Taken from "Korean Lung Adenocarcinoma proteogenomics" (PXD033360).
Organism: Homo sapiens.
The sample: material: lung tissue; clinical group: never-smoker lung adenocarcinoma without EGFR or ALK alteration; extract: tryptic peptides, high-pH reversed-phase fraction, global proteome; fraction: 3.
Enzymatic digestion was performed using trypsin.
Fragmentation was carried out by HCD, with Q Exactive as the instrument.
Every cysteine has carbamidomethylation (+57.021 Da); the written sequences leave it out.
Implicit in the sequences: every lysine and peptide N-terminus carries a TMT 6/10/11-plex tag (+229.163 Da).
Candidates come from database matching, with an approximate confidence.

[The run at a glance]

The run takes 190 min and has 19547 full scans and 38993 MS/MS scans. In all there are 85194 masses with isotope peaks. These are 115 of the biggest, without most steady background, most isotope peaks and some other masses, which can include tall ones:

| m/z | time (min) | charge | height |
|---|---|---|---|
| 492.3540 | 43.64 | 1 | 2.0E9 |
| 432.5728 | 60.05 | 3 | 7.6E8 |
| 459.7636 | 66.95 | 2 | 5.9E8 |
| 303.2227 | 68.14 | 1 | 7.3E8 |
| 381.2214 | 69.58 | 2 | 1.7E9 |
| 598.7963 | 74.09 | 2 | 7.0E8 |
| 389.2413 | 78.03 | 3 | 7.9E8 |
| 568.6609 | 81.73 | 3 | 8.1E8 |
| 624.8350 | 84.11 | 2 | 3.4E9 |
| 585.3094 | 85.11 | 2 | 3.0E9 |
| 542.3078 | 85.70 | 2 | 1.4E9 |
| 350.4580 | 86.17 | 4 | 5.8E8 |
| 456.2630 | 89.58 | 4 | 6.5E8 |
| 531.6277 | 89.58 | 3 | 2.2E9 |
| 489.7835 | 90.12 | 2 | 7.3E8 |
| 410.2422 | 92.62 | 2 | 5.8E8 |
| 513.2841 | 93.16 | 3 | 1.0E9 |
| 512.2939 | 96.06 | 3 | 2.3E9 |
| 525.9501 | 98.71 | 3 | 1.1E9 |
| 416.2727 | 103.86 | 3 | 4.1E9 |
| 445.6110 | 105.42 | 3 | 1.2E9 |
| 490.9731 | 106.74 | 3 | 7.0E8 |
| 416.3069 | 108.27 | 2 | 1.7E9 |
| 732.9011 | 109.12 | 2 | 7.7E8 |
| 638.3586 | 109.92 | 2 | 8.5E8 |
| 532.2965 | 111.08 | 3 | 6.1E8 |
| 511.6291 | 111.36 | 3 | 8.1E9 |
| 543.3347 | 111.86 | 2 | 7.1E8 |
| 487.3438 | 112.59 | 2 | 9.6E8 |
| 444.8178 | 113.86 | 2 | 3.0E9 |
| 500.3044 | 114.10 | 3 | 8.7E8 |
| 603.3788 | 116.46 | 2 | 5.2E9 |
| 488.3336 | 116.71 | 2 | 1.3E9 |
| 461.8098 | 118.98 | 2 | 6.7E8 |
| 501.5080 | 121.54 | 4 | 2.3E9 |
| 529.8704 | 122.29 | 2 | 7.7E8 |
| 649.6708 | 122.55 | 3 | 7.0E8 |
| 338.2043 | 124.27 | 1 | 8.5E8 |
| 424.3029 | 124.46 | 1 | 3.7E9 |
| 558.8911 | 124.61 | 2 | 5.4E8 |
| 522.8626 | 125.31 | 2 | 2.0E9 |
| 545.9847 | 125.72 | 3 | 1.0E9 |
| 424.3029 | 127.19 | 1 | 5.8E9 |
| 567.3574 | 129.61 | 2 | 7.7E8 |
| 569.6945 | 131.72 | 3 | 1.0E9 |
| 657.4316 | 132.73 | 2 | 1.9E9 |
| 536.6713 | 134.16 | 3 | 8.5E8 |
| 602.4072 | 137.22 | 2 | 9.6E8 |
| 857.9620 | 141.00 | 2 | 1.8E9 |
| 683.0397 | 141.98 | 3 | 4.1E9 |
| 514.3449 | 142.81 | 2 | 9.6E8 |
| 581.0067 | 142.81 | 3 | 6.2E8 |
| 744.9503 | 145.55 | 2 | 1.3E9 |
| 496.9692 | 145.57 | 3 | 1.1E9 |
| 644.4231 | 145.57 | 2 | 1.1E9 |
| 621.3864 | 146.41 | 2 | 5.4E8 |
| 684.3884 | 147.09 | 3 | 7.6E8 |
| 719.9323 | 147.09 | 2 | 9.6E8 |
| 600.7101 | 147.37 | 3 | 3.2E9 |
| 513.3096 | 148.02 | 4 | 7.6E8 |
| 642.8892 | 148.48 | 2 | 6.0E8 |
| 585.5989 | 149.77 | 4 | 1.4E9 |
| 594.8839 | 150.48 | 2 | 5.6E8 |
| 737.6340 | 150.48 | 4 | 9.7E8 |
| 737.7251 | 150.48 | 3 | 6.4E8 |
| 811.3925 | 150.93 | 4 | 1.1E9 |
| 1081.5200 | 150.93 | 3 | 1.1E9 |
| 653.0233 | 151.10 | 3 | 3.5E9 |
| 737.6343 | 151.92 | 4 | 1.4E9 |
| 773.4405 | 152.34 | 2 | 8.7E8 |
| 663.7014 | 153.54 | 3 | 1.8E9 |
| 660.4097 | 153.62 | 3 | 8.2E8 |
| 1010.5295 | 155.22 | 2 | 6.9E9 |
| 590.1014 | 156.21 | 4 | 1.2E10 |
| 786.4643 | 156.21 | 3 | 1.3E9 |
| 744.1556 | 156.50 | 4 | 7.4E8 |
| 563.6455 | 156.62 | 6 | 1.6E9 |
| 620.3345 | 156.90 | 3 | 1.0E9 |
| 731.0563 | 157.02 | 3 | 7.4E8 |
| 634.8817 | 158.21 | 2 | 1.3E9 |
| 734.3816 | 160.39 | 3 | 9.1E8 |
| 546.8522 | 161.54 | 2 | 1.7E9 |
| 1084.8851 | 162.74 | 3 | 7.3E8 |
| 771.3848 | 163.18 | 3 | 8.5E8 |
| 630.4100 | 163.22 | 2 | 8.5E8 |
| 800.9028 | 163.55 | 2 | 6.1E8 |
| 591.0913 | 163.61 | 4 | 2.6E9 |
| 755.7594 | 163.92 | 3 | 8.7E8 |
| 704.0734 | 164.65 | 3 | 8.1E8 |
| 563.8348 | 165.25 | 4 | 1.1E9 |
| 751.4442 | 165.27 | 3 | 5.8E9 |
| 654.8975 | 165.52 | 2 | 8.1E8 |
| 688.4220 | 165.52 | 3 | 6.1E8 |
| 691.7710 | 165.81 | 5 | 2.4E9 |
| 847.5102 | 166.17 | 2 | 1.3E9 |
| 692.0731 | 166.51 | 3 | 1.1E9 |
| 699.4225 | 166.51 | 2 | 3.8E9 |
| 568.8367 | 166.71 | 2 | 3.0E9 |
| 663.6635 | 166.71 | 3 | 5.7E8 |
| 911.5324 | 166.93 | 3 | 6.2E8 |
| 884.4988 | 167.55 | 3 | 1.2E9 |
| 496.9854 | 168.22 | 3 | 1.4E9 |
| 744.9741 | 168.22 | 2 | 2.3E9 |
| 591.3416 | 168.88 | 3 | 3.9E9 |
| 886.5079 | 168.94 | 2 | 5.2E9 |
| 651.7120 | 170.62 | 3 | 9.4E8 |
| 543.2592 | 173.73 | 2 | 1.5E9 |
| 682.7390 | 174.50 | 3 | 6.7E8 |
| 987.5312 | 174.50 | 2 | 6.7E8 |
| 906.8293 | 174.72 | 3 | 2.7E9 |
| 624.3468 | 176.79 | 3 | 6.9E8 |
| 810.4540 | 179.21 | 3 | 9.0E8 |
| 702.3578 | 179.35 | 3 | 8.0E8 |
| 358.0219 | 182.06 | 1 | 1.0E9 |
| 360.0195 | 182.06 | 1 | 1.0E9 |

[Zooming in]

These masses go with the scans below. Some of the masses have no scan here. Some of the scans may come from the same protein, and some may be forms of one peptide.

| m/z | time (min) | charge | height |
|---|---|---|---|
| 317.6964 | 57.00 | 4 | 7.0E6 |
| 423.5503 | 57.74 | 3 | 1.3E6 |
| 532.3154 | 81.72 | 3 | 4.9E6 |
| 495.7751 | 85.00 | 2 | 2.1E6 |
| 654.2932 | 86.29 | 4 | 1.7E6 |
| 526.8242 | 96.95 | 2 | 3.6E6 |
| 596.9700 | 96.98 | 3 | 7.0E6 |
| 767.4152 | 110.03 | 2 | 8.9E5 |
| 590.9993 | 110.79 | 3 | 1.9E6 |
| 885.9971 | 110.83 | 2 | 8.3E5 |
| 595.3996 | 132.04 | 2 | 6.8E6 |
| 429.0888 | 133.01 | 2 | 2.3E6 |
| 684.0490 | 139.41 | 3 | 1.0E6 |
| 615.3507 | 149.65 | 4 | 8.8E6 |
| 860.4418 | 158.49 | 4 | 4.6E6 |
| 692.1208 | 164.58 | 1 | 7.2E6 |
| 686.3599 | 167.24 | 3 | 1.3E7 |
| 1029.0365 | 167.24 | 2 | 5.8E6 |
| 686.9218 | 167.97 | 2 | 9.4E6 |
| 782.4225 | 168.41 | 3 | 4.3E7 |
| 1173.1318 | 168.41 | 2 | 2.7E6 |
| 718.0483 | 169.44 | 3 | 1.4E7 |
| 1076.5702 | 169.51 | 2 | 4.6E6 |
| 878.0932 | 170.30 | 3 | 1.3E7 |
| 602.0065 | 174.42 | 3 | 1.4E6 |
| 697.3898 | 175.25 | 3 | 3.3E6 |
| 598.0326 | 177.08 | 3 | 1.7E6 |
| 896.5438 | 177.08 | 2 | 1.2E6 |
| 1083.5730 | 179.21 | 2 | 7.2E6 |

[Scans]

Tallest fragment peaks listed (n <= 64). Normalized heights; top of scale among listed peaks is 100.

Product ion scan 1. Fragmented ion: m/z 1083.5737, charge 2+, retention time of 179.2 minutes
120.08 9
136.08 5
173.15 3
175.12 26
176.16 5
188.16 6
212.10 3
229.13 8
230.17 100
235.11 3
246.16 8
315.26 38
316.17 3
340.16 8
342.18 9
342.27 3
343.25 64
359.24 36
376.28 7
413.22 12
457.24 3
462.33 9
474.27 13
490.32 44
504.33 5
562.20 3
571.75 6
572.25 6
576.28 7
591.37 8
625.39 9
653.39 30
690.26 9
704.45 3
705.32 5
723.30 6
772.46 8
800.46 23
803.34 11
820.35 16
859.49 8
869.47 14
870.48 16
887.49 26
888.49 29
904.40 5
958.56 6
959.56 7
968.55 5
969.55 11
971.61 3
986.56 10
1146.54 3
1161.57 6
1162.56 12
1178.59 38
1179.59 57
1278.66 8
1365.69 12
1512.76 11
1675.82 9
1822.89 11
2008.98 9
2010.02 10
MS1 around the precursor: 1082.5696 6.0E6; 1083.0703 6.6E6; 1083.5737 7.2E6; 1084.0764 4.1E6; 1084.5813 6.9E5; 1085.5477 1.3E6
Sequence: unknown

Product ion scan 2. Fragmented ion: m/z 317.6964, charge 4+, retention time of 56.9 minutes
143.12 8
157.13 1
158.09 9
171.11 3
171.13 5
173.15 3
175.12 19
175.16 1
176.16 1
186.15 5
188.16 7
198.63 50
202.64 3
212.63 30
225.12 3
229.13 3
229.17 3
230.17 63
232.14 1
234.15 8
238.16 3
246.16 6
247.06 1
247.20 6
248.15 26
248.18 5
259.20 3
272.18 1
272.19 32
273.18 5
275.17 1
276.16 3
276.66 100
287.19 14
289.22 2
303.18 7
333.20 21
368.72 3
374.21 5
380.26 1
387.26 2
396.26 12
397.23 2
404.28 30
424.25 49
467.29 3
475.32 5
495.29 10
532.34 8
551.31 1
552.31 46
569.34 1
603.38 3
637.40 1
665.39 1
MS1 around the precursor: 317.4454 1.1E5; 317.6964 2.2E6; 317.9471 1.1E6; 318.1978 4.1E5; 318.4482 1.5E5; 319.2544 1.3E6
Sequence: unassigned

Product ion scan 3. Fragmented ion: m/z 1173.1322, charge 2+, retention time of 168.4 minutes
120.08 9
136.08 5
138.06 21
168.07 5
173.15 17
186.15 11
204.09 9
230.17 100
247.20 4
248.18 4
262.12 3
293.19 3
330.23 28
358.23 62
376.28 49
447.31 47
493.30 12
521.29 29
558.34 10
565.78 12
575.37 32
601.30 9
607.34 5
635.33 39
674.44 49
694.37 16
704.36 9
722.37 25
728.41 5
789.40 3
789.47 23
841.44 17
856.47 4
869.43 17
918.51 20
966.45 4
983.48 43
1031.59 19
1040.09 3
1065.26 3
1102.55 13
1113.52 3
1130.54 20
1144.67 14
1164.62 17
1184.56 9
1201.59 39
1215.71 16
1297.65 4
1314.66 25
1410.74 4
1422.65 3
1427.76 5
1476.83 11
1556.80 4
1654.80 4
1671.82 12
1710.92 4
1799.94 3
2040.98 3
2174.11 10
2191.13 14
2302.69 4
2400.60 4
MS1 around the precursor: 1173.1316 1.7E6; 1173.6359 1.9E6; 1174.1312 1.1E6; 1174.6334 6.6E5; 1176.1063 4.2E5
Sequence: QYNSFNFALLEDVQAK [secure]
Peak annotations:
376.28	y1
447.31	y2
575.37	y3
674.44	y4
789.47	y5
918.51	y6
1031.59	y7
1144.67	y8
1215.71	y9
1476.83	y11
1710.92	y13
358.23	b1
521.29	b2
635.33	b3
722.37	b4
869.43	b5
983.48	b6
1130.54	b7
1201.59	b8
1314.66	b9
1427.76	b10
1556.80	b11
1671.82	b12
558.34	y3-NH3
704.36	b4-H2O
966.45	b6-NH3
1113.52	b7-NH3
1184.56	b8-NH3
1297.65	b9-NH3
1654.80	b12-NH3
330.23	a1
493.30	a2
607.34	a3
694.37	a4
841.44	a5
1102.55	a7
1164.62	precursor-NH3^2+
262.12	internal-FN
120.08	imm(F)
136.08	imm(Y)
230.17	cleaved tag

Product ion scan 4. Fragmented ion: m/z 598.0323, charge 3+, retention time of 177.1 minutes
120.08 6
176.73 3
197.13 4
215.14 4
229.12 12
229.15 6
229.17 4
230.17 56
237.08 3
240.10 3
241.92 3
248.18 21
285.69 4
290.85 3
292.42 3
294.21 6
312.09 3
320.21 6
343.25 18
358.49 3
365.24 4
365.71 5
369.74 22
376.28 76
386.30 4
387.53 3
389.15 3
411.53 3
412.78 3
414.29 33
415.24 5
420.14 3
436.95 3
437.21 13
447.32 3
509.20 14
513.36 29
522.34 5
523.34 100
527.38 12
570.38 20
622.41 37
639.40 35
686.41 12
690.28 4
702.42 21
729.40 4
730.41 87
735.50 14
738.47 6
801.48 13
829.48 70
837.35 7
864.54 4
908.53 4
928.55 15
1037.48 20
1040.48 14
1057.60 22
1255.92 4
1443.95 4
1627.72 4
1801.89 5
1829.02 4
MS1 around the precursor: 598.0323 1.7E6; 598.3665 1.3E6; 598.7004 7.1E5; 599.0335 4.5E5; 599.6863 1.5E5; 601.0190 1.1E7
Sequence: LAVGCVVELVFK [secure]
Peak annotations:
376.28	y1
523.34	y2
622.41	y3
735.50	y4
864.54	y5
343.25	b1
414.29	b2
513.36	b3
570.38	b4
730.41	b5
829.48	b6
928.55	b7
1057.60	b8
386.30	a2
702.42	a5
801.48	a6
229.12	internal-VE
120.08	imm(F)
230.17	cleaved tag

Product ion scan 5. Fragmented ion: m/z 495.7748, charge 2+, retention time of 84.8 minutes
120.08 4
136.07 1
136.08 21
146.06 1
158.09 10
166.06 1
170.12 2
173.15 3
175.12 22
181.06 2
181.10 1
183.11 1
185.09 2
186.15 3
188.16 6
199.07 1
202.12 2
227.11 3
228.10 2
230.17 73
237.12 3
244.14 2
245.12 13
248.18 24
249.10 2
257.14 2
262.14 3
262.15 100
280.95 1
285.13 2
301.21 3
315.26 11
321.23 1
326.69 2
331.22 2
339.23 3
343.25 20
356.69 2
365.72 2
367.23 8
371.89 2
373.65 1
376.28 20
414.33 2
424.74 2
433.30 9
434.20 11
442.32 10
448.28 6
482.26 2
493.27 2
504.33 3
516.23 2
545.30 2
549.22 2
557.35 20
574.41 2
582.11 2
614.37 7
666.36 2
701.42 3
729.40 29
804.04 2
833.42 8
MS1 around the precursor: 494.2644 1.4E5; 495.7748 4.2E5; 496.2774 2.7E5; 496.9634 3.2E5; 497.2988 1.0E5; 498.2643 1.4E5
Sequence: LVDGDSR [secure]
Peak annotations:
175.12	y1
262.15	y2
434.20	y4
549.22	y5
343.25	b1
442.32	b2
557.35	b3
614.37	b4
729.40	b5
158.09	y1-NH3
244.14	y2-H2O
245.12	y2-NH3
315.26	a1
414.33	a2
230.17	cleaved tag

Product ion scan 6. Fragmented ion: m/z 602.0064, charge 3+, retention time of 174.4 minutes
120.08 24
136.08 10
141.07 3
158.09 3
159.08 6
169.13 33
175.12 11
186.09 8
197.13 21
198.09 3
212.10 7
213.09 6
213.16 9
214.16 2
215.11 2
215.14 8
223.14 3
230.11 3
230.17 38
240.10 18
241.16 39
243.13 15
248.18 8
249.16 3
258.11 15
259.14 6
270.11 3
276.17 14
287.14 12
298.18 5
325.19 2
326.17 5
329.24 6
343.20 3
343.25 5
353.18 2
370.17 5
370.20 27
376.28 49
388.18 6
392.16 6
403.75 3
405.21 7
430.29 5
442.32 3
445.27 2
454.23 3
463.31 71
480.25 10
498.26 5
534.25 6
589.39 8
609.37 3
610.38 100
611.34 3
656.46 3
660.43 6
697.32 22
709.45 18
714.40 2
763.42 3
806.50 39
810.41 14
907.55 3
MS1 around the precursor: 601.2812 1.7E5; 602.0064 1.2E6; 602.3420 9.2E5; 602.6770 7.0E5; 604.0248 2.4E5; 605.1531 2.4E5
Sequence: unassigned

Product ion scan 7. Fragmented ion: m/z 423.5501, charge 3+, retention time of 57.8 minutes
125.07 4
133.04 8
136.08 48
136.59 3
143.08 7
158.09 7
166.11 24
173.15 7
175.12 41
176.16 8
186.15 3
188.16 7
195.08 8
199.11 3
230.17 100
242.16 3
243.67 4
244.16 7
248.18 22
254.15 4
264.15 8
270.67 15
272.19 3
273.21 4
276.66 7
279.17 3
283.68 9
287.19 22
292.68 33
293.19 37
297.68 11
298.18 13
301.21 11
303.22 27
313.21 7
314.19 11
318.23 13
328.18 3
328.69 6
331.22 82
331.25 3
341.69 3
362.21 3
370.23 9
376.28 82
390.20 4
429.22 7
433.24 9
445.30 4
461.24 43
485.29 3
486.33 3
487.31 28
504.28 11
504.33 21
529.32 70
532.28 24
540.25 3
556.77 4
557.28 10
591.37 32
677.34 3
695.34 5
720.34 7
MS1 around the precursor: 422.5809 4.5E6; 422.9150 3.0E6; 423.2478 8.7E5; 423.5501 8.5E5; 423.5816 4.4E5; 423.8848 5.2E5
Sequence: ACAYQDRR [secure]
Peak annotations:
175.12	y1
331.22	y2
166.11	y2^2+
301.21	b1
461.24	b2
532.28	b3
695.34	b4
158.09	y1-NH3
313.21	y2-H2O
314.19	y2-NH3
429.22	y3-NH3
557.28	y4-NH3
720.34	y5-NH3
273.21	a1
433.24	a2
504.28	a3
133.04	imm(C(cam))
136.08	imm(Y)
230.17	cleaved tag

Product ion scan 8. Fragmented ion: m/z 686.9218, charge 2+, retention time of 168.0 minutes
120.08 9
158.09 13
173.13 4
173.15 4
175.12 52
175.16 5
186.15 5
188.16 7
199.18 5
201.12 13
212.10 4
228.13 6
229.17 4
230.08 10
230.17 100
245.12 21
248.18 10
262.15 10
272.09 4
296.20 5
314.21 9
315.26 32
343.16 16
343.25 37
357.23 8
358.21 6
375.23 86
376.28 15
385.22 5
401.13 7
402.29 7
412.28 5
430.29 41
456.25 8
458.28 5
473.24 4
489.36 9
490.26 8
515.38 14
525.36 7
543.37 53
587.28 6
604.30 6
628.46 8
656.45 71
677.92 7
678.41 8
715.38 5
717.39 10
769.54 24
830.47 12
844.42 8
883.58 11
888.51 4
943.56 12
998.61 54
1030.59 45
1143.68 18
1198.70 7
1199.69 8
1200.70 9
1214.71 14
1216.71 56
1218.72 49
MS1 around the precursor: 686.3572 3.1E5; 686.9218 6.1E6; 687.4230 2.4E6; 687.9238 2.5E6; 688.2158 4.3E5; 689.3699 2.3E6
Sequence: LSLLLNDISR [secure]
Peak annotations:
175.12	y1
262.15	y2
375.23	y3
490.26	y4
604.30	y5
717.39	y6
830.47	y7
943.56	y8
1030.59	y9
343.25	b1
430.29	b2
543.37	b3
656.45	b4
769.54	b5
883.58	b6
998.61	b7
158.09	y1-NH3
245.12	y2-NH3
357.23	y3-H2O
358.21	y3-NH3
473.24	y4-NH3
587.28	y5-NH3
412.28	b2-H2O
525.36	b3-H2O
315.26	a1
402.29	a2
515.38	a3
628.46	a4
677.92	precursor-H2O^2+
678.41	precursor-NH3^2+
173.13	internal-SL-CO
201.12	internal-SL
228.13	internal-LN
230.08	internal-ND
296.20	internal-SLL-H2O
314.21	internal-SLL
343.16	internal-LND
456.25	internal-LLND
230.17	cleaved tag

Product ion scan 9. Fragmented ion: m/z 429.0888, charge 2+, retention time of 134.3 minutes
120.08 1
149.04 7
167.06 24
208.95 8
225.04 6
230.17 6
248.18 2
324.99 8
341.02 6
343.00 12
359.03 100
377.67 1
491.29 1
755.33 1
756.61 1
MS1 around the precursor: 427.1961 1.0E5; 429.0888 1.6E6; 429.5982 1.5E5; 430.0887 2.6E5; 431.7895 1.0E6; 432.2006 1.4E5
Sequence: no peptide assigned

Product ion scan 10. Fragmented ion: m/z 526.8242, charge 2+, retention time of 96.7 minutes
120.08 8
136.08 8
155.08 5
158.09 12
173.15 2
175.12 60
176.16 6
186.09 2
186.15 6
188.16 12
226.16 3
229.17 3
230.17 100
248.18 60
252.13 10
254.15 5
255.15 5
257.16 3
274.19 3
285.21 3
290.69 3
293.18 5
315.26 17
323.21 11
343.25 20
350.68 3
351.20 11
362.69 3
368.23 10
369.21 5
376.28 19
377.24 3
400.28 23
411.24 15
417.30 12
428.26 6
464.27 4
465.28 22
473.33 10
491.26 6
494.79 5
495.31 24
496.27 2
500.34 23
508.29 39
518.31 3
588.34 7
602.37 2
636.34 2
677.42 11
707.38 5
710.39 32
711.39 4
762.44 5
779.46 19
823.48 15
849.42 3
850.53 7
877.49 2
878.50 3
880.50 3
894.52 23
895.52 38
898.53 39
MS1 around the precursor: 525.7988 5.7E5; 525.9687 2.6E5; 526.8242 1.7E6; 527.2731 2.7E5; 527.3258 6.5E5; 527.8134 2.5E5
Sequence: LGQPPGVR [uncertain]
Peak annotations:
175.12	y1
274.19	y2
428.26	y4
710.39	y7
343.25	b1
400.28	b2
779.46	b6
158.09	y1-NH3
257.16	y2-NH3
411.24	y4-NH3
508.29	y5-NH3
636.34	y6-NH3
762.44	b6-NH3
315.26	a1
500.34	a3
518.31	precursor-NH3^2+
252.13	internal-PPG
254.15	internal-PGV
351.20	internal-PPGV
230.17	cleaved tag

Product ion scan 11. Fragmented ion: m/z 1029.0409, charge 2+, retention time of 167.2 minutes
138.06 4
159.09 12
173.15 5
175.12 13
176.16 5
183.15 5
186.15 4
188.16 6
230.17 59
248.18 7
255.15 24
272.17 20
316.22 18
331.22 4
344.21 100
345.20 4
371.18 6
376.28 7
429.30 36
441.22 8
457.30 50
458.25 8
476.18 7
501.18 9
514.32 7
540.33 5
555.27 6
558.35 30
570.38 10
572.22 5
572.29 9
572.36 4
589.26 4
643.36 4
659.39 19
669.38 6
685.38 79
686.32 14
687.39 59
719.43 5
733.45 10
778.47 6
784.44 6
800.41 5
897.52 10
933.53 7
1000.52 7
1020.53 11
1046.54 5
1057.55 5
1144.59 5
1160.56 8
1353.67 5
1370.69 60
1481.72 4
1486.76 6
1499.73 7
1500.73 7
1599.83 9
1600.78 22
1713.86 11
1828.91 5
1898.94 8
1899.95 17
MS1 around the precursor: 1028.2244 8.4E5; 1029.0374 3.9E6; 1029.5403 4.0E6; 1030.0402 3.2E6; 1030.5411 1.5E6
Sequence: NITEPLCSLDINWPR [secure]
Peak annotations:
175.12	y1
272.17	y2
458.25	y3
572.29	y4
685.38	y5
800.41	y6
1000.52	y8
1160.56	y9
1370.69	y11
1499.73	y12
1600.78	y13
1713.86	y14
344.21	b1
457.30	b2
558.35	b3
687.39	b4
784.44	b5
897.52	b6
1057.55	b7
1144.59	b8
1599.83	b12
255.15	y2-NH3
441.22	y3-NH3
555.27	y4-NH3
1353.67	y11-NH3
1481.72	y12-H2O
540.33	b3-H2O
669.38	b4-H2O
316.22	a1
429.30	a2
659.39	a4
1020.53	precursor-NH3^2+
371.18	internal-PLC
476.18	internal-CSLD
686.32	internal-PLCSLD
159.09	imm(W)
230.17	cleaved tag
1500.73	y12 isotope

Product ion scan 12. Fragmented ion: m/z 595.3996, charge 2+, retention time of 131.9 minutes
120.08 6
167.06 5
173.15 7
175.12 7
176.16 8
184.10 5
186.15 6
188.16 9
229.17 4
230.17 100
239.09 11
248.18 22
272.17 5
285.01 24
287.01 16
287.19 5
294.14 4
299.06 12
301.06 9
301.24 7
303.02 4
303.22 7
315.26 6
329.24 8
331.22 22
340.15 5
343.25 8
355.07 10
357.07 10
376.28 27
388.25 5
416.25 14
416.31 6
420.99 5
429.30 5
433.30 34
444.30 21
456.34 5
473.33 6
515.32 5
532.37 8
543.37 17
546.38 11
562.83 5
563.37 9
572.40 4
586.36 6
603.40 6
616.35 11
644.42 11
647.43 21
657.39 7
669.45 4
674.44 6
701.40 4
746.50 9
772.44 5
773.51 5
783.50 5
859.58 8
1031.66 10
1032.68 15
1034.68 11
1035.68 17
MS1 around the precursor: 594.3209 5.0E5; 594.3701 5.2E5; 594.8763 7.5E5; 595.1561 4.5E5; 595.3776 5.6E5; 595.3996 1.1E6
Sequence: TLVTLGK [secure]
Peak annotations:
376.28	y1
433.30	y2
546.38	y3
647.43	y4
746.50	y5
859.58	y6
331.22	b1
444.30	b2
543.37	b3
644.42	b4
303.22	a1
416.31	a2
230.17	cleaved tag

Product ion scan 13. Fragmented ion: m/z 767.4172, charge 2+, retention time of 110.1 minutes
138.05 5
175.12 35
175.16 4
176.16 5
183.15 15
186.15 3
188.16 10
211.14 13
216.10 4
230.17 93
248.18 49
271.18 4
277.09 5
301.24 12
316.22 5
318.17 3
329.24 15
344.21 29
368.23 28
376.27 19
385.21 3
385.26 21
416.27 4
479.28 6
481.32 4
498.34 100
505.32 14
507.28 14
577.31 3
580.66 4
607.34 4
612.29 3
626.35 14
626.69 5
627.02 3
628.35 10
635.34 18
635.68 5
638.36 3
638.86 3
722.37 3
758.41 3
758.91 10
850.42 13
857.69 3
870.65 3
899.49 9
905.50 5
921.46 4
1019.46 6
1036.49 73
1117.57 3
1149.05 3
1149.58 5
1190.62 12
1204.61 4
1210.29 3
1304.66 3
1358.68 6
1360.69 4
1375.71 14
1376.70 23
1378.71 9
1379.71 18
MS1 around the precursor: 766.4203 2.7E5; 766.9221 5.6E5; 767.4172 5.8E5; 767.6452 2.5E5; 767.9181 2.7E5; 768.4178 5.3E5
Sequence: NYQSQADIPIR [secure]
Peak annotations:
175.12	y1
385.26	y3
498.34	y4
899.49	y8
1190.62	y10
344.21	b1
507.28	b2
635.34	b3
722.37	b4
850.42	b5
921.46	b6
1036.49	b7
1149.58	b8
271.18	y2-NH3
368.23	y3-NH3
481.32	y4-NH3
1019.46	b7-NH3
316.22	a1
479.28	a2
607.34	a3
758.41	precursor-H2O^2+
758.91	precursor-NH3^2+
183.15	internal-IP-CO
211.14	internal-IP
216.10	internal-QS
230.17	cleaved tag

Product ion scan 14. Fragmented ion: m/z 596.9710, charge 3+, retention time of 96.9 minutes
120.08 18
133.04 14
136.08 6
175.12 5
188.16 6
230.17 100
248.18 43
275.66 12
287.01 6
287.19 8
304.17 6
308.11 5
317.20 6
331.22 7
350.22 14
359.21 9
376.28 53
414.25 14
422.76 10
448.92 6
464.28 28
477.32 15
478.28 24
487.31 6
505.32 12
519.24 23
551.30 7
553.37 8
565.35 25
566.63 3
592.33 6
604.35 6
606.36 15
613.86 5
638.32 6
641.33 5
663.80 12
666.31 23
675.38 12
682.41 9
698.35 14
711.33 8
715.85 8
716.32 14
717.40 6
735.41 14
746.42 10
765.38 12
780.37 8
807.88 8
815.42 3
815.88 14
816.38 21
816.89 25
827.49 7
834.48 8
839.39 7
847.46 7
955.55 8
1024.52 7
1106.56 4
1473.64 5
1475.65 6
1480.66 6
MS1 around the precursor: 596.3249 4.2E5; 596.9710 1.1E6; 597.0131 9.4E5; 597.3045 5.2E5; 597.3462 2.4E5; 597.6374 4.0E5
Sequence: ECFVCTACRK [secure]
Peak annotations:
376.28	y1
1024.52	y6
715.85	y9^2+
359.21	b1
519.24	b2
666.31	b3
765.38	b4
675.38	y3-NH3
746.42	y4-NH3
847.46	y5-NH3
1106.56	y7-NH3
331.22	a1
638.32	a3
120.08	imm(F)
133.04	imm(C(cam))
230.17	cleaved tag

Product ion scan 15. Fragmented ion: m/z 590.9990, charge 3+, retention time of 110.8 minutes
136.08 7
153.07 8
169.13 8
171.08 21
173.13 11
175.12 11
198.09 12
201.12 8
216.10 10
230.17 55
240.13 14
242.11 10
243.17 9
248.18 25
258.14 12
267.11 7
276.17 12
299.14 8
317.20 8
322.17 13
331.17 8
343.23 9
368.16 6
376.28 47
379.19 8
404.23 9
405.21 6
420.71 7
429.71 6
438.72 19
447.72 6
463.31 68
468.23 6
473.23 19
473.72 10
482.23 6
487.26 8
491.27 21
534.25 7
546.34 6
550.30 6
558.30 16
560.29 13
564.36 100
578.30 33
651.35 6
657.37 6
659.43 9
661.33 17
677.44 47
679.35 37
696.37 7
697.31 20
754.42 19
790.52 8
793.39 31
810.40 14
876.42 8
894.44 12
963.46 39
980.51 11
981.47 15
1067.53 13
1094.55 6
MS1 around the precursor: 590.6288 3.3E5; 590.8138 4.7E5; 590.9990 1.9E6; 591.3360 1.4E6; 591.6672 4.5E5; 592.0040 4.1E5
Sequence: SSSSTNTSLLTSK [secure]
Peak annotations:
376.28	y1
463.31	y2
564.36	y3
677.44	y4
790.52	y5
317.20	b1
404.23	b2
491.27	b3
578.30	b4
679.35	b5
793.39	b6
894.44	b7
981.47	b8
1094.55	b9
546.34	y3-H2O
659.43	y4-H2O
560.29	b4-H2O
661.33	b5-H2O
876.42	b7-H2O
963.46	b8-H2O
550.30	a4
651.35	a5
173.13	internal-SL-CO
198.09	internal-TN-H2O
201.12	internal-SL
216.10	internal-TN
230.17	cleaved tag

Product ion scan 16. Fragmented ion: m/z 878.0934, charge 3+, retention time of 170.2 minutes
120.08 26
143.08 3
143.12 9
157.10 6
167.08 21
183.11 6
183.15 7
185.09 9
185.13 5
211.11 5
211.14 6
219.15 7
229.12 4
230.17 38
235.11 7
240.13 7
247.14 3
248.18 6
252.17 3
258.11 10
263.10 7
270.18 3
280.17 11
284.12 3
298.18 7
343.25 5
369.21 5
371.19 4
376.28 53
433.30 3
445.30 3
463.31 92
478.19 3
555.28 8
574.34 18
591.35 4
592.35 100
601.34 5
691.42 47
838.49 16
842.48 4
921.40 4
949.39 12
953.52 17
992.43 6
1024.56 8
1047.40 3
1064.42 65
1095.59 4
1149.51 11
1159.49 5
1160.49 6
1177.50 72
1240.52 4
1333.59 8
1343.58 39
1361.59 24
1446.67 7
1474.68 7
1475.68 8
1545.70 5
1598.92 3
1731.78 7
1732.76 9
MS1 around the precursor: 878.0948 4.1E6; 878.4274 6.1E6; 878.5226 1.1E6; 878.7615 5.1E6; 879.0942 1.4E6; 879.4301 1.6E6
Sequence: unidentified

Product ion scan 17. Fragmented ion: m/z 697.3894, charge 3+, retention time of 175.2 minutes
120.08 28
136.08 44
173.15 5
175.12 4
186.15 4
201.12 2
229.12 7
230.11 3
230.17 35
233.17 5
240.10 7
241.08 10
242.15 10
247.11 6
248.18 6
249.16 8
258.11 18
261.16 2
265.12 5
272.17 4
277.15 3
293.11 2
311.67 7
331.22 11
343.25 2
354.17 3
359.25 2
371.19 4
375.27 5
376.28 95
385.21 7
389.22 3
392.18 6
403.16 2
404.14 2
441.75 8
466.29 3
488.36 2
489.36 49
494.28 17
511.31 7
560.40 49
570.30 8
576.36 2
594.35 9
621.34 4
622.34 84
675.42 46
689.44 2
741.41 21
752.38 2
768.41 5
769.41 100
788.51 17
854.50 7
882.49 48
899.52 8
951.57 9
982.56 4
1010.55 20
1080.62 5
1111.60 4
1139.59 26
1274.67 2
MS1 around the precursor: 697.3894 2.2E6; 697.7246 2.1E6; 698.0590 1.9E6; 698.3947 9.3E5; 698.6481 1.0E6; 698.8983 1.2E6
Sequence: TYQFLQEYLDAIK [secure]
Peak annotations:
376.28	y1
489.36	y2
560.40	y3
675.42	y4
788.51	y5
951.57	y6
1080.62	y7
331.22	b1
494.28	b2
622.34	b3
769.41	b4
882.49	b5
1010.55	b6
1139.59	b7
359.25	y1-NH3
752.38	b4-NH3
466.29	a2
594.35	a3
741.41	a4
854.50	a5
982.56	a6
1111.60	a7
201.12	internal-LD-CO
229.12	internal-LD
230.11	internal-QE-CO
233.17	internal-FL-CO
240.10	internal-QE-H2O
242.15	internal-LQ
249.16	internal-YL-CO
258.11	internal-QE
261.16	internal-FL
265.12	internal-EY-CO
277.15	internal-YL
293.11	internal-EY
371.19	internal-LQE
389.22	internal-QFL
392.18	internal-YLD
120.08	imm(F)
136.08	imm(Y)
230.17	cleaved tag

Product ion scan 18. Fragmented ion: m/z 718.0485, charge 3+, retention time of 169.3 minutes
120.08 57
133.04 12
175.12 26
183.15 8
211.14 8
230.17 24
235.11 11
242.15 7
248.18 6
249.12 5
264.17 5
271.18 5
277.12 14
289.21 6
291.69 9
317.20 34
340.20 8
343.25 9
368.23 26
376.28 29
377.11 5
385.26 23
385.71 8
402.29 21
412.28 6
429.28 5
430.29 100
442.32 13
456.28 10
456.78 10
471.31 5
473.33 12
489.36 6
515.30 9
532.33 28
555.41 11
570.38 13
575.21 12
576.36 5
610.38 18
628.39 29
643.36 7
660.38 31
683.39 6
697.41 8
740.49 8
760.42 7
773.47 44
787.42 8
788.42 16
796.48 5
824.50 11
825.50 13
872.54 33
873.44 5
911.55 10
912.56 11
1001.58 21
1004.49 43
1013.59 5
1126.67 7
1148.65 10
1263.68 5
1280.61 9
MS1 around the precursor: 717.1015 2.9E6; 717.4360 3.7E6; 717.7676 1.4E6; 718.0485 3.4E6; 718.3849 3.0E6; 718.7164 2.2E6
Sequence: SIPTCTDFEVIQFPLR [secure]
Peak annotations:
175.12	y1
385.26	y3
532.33	y4
660.38	y5
773.47	y6
872.54	y7
1001.58	y8
1148.65	y9
1263.68	y10
317.20	b1
430.29	b2
628.39	b4
788.42	b5
1004.49	b7
1280.61	b9
271.18	y2-NH3
368.23	y3-NH3
515.30	y4-NH3
643.36	y5-NH3
412.28	b2-H2O
610.38	b4-H2O
289.21	a1
402.29	a2
760.42	a5
183.15	internal-IP-CO
211.14	internal-IP
242.15	internal-IQ
249.12	internal-FE-CO
277.12	internal-FE
377.11	internal-CTD
575.21	internal-PTCTD
120.08	imm(F)
133.04	imm(C(cam))
230.17	cleaved tag

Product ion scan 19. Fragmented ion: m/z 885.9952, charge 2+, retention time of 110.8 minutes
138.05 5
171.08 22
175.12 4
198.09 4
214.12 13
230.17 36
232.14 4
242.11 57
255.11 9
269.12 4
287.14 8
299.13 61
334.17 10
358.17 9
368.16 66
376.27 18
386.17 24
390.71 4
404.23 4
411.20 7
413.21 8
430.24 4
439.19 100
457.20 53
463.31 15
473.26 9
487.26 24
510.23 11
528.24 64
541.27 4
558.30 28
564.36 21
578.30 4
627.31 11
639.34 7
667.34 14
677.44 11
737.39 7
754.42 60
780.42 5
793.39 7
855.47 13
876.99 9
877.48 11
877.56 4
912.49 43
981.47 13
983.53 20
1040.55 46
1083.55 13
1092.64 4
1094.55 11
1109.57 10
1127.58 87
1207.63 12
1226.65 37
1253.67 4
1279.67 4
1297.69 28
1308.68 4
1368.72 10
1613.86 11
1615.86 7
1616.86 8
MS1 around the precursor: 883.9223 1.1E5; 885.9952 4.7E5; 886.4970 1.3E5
Same neutral mass as scan 15, in a different charge state and at about the same time. Shared peaks include scan 15's b4, b6, b8, b9, y1, y2, y3 and y4.
Sequence: SSSSTNTSLLTSK [probable]
Peak annotations:
376.27	y1
463.31	y2
564.36	y3
677.44	y4
877.56	y6
1092.64	y8
404.23	b2
578.30	b4
793.39	b6
981.47	b8
1094.55	b9
1207.63	b10
1308.68	b11
473.26	b3-H2O
876.99	precursor-H2O^2+
877.48	precursor-NH3^2+
230.17	cleaved tag

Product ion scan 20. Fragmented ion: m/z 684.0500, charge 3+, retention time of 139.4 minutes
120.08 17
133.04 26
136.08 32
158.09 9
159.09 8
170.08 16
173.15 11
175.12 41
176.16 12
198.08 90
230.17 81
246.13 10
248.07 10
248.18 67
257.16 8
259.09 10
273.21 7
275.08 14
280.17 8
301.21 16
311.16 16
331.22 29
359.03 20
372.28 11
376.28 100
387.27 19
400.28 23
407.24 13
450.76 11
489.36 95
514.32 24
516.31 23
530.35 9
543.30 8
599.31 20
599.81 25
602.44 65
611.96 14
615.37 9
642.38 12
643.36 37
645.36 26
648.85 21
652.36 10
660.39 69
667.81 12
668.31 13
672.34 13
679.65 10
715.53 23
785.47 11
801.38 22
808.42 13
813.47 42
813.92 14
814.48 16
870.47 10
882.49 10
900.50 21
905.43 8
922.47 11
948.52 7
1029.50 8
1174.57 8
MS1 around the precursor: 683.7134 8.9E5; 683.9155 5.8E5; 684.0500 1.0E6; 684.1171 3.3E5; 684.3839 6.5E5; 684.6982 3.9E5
Sequence: not identified

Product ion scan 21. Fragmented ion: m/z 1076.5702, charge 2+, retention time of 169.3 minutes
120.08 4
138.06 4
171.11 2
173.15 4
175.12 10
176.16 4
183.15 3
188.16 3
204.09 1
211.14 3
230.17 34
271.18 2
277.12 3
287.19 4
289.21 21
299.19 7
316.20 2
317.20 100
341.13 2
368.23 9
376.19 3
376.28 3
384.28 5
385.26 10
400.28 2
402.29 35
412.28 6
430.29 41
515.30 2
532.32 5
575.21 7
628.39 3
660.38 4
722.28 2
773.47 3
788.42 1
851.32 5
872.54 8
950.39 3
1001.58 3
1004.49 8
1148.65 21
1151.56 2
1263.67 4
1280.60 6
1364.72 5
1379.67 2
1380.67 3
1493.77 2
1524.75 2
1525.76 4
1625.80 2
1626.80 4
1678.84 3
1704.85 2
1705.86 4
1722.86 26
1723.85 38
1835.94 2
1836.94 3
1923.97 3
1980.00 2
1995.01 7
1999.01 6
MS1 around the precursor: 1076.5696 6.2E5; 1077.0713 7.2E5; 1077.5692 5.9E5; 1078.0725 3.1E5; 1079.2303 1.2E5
The same neutral mass as scan 18, in a different charge state and at about the same time. The peaks in common include scan 18's y3, y4, y5, y6, y7, y8, y9 and y10.
Sequence: SIPTCTDFEVIQFPLR [secure]
Peak annotations:
175.12	y1
385.26	y3
532.32	y4
660.38	y5
773.47	y6
872.54	y7
1001.58	y8
1148.65	y9
1263.67	y10
1364.72	y11
1524.75	y12
1625.80	y13
1722.86	y14
1835.94	y15
317.20	b1
430.29	b2
628.39	b4
788.42	b5
1004.49	b7
1151.56	b8
1280.60	b9
1379.67	b10
271.18	y2-NH3
368.23	y3-NH3
515.30	y4-NH3
1704.85	y14-H2O
412.28	b2-H2O
289.21	a1
402.29	a2
183.15	internal-IP-CO
211.14	internal-IP
277.12	internal-FE
376.19	internal-FEV
575.21	internal-PTCTD
722.28	internal-PTCTDF
120.08	imm(F)
230.17	cleaved tag
1380.67	b10 isotope
1626.80	y13 isotope
1705.86	y14-H2O isotope
1723.85	y14 isotope
1836.94	y15 isotope

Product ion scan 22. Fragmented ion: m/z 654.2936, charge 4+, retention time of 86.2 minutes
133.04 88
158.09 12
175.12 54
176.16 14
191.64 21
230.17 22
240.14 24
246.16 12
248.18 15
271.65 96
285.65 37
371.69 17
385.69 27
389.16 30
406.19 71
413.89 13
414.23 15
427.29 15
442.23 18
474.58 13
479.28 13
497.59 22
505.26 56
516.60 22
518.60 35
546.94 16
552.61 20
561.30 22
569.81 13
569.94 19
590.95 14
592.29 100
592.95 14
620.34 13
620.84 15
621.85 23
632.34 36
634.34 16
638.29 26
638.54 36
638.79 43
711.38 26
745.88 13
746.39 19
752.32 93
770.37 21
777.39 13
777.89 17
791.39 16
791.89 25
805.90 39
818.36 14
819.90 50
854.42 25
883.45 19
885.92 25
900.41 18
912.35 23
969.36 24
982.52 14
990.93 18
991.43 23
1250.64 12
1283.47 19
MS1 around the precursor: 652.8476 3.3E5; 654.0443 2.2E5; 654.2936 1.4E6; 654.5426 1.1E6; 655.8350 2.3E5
Sequence: M(+15.99)PCAELVREPGCGCCSVCAR [probable]
Peak annotations:
175.12	y1
246.16	y2
406.19	y3
505.26	y4
592.29	y5
752.32	y6
912.35	y7
969.36	y8
1283.47	y11
990.93	y17^2+
158.09	y1-NH3
389.16	y3-NH3
770.37	b5-CH4SO
883.45	b6-CH4SO
982.52	b7-CH4SO
638.29	precursor-CH4SO^4+
133.04	imm(C(cam))
230.17	cleaved tag
638.54	precursor-CH4SO^4+ isotope
638.79	precursor-CH4SO^4+ 2nd isotope
991.43	y17^2+ isotope

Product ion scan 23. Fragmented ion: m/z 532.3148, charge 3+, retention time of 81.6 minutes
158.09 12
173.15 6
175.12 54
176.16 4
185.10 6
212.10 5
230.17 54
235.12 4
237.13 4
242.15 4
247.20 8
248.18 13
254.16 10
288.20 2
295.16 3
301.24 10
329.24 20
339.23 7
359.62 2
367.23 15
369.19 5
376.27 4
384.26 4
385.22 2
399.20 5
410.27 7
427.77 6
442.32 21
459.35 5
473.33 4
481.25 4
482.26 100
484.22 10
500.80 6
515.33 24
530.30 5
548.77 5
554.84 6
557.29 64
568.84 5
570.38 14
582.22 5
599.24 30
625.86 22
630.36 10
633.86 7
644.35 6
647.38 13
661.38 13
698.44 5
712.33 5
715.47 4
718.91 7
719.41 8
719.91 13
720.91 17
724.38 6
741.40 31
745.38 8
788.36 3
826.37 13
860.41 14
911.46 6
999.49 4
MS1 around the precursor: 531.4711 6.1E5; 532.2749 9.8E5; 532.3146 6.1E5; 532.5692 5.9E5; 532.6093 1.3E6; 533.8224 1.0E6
Sequence: VLQQRPNANAVR [secure]
Peak annotations:
175.12	y1
530.30	y5
644.35	y6
741.40	y7
633.86	y11^2+
329.24	b1
442.32	b2
570.38	b3
698.44	b4
427.77	b5^2+
568.84	b8^2+
625.86	b9^2+
661.38	b10^2+
158.09	y1-NH3
724.38	y7-NH3
301.24	a1
230.17	cleaved tag

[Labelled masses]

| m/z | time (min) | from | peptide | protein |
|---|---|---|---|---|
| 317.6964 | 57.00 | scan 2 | unlabelled | - |
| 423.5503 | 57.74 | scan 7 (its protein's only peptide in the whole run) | ACAYQDRR | HMCES (rests on one peptide) |
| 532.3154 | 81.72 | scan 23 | VLQQRPNANAVR | HDAC4 |
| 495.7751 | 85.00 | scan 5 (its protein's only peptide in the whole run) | LVDGDSR | CD163L1 (rests on one peptide) |
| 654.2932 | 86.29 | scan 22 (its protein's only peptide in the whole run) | M(+15.99)PCAELVREPGCGCCSVCAR | IGFBP2 (rests on one peptide) |
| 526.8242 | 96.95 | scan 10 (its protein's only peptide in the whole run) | LGQPPGVR (uncertain) | PPP6R1, if the peptide is right (rests on one peptide) |
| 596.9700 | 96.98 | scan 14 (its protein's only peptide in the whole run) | ECFVCTACRK | FHL2 (rests on one peptide) |
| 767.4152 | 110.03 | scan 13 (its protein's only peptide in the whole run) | NYQSQADIPIR | ZNF638 (rests on one peptide) |
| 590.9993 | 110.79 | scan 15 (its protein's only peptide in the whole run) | SSSSTNTSLLTSK | CDKN2AIP (rests on one peptide) |
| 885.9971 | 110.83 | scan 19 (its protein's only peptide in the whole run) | SSSSTNTSLLTSK | CDKN2AIP (rests on one peptide) |
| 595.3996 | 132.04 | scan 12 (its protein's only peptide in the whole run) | TLVTLGK | PDK3 (rests on one peptide) |
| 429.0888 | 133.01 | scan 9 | unlabelled | - |
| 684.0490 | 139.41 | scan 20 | unlabelled | - |
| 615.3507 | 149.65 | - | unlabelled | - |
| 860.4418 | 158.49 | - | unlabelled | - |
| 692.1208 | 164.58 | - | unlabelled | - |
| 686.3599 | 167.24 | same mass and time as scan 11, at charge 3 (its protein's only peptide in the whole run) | NITEPLCSLDINWPR | LLGL1 (rests on one peptide) |
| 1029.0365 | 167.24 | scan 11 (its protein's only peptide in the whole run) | NITEPLCSLDINWPR | LLGL1 (rests on one peptide) |
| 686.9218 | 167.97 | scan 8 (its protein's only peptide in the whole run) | LSLLLNDISR | TRIP13 (rests on one peptide) |
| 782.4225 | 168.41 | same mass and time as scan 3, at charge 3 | QYNSFNFALLEDVQAK | SERPINB4 |
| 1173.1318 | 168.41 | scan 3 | QYNSFNFALLEDVQAK | SERPINB4 |
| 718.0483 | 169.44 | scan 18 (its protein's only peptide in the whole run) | SIPTCTDFEVIQFPLR | SPARCL1 (rests on one peptide) |
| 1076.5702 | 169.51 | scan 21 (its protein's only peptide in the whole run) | SIPTCTDFEVIQFPLR | SPARCL1 (rests on one peptide) |
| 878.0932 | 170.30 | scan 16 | unlabelled | - |
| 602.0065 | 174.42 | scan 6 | unlabelled | - |
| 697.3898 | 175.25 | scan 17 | TYQFLQEYLDAIK | SERPINB4 |
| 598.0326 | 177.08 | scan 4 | LAVGCVVELVFK | HDAC4 |
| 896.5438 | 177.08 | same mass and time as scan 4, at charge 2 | LAVGCVVELVFK | HDAC4 |
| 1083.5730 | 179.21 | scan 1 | unlabelled | - |

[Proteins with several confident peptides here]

- Scans 3 and 17: 2 peptides of Serpin B4 (SERPINB4, P48594). These scans cover residues 112-124 and 215-230 of its 390 residues.
- Scans 4 and 23: 2 peptides of Histone deacetylase 4 (HDAC4, P56524). These scans cover residues 773-784 and 1004-1015 of its 1084 residues.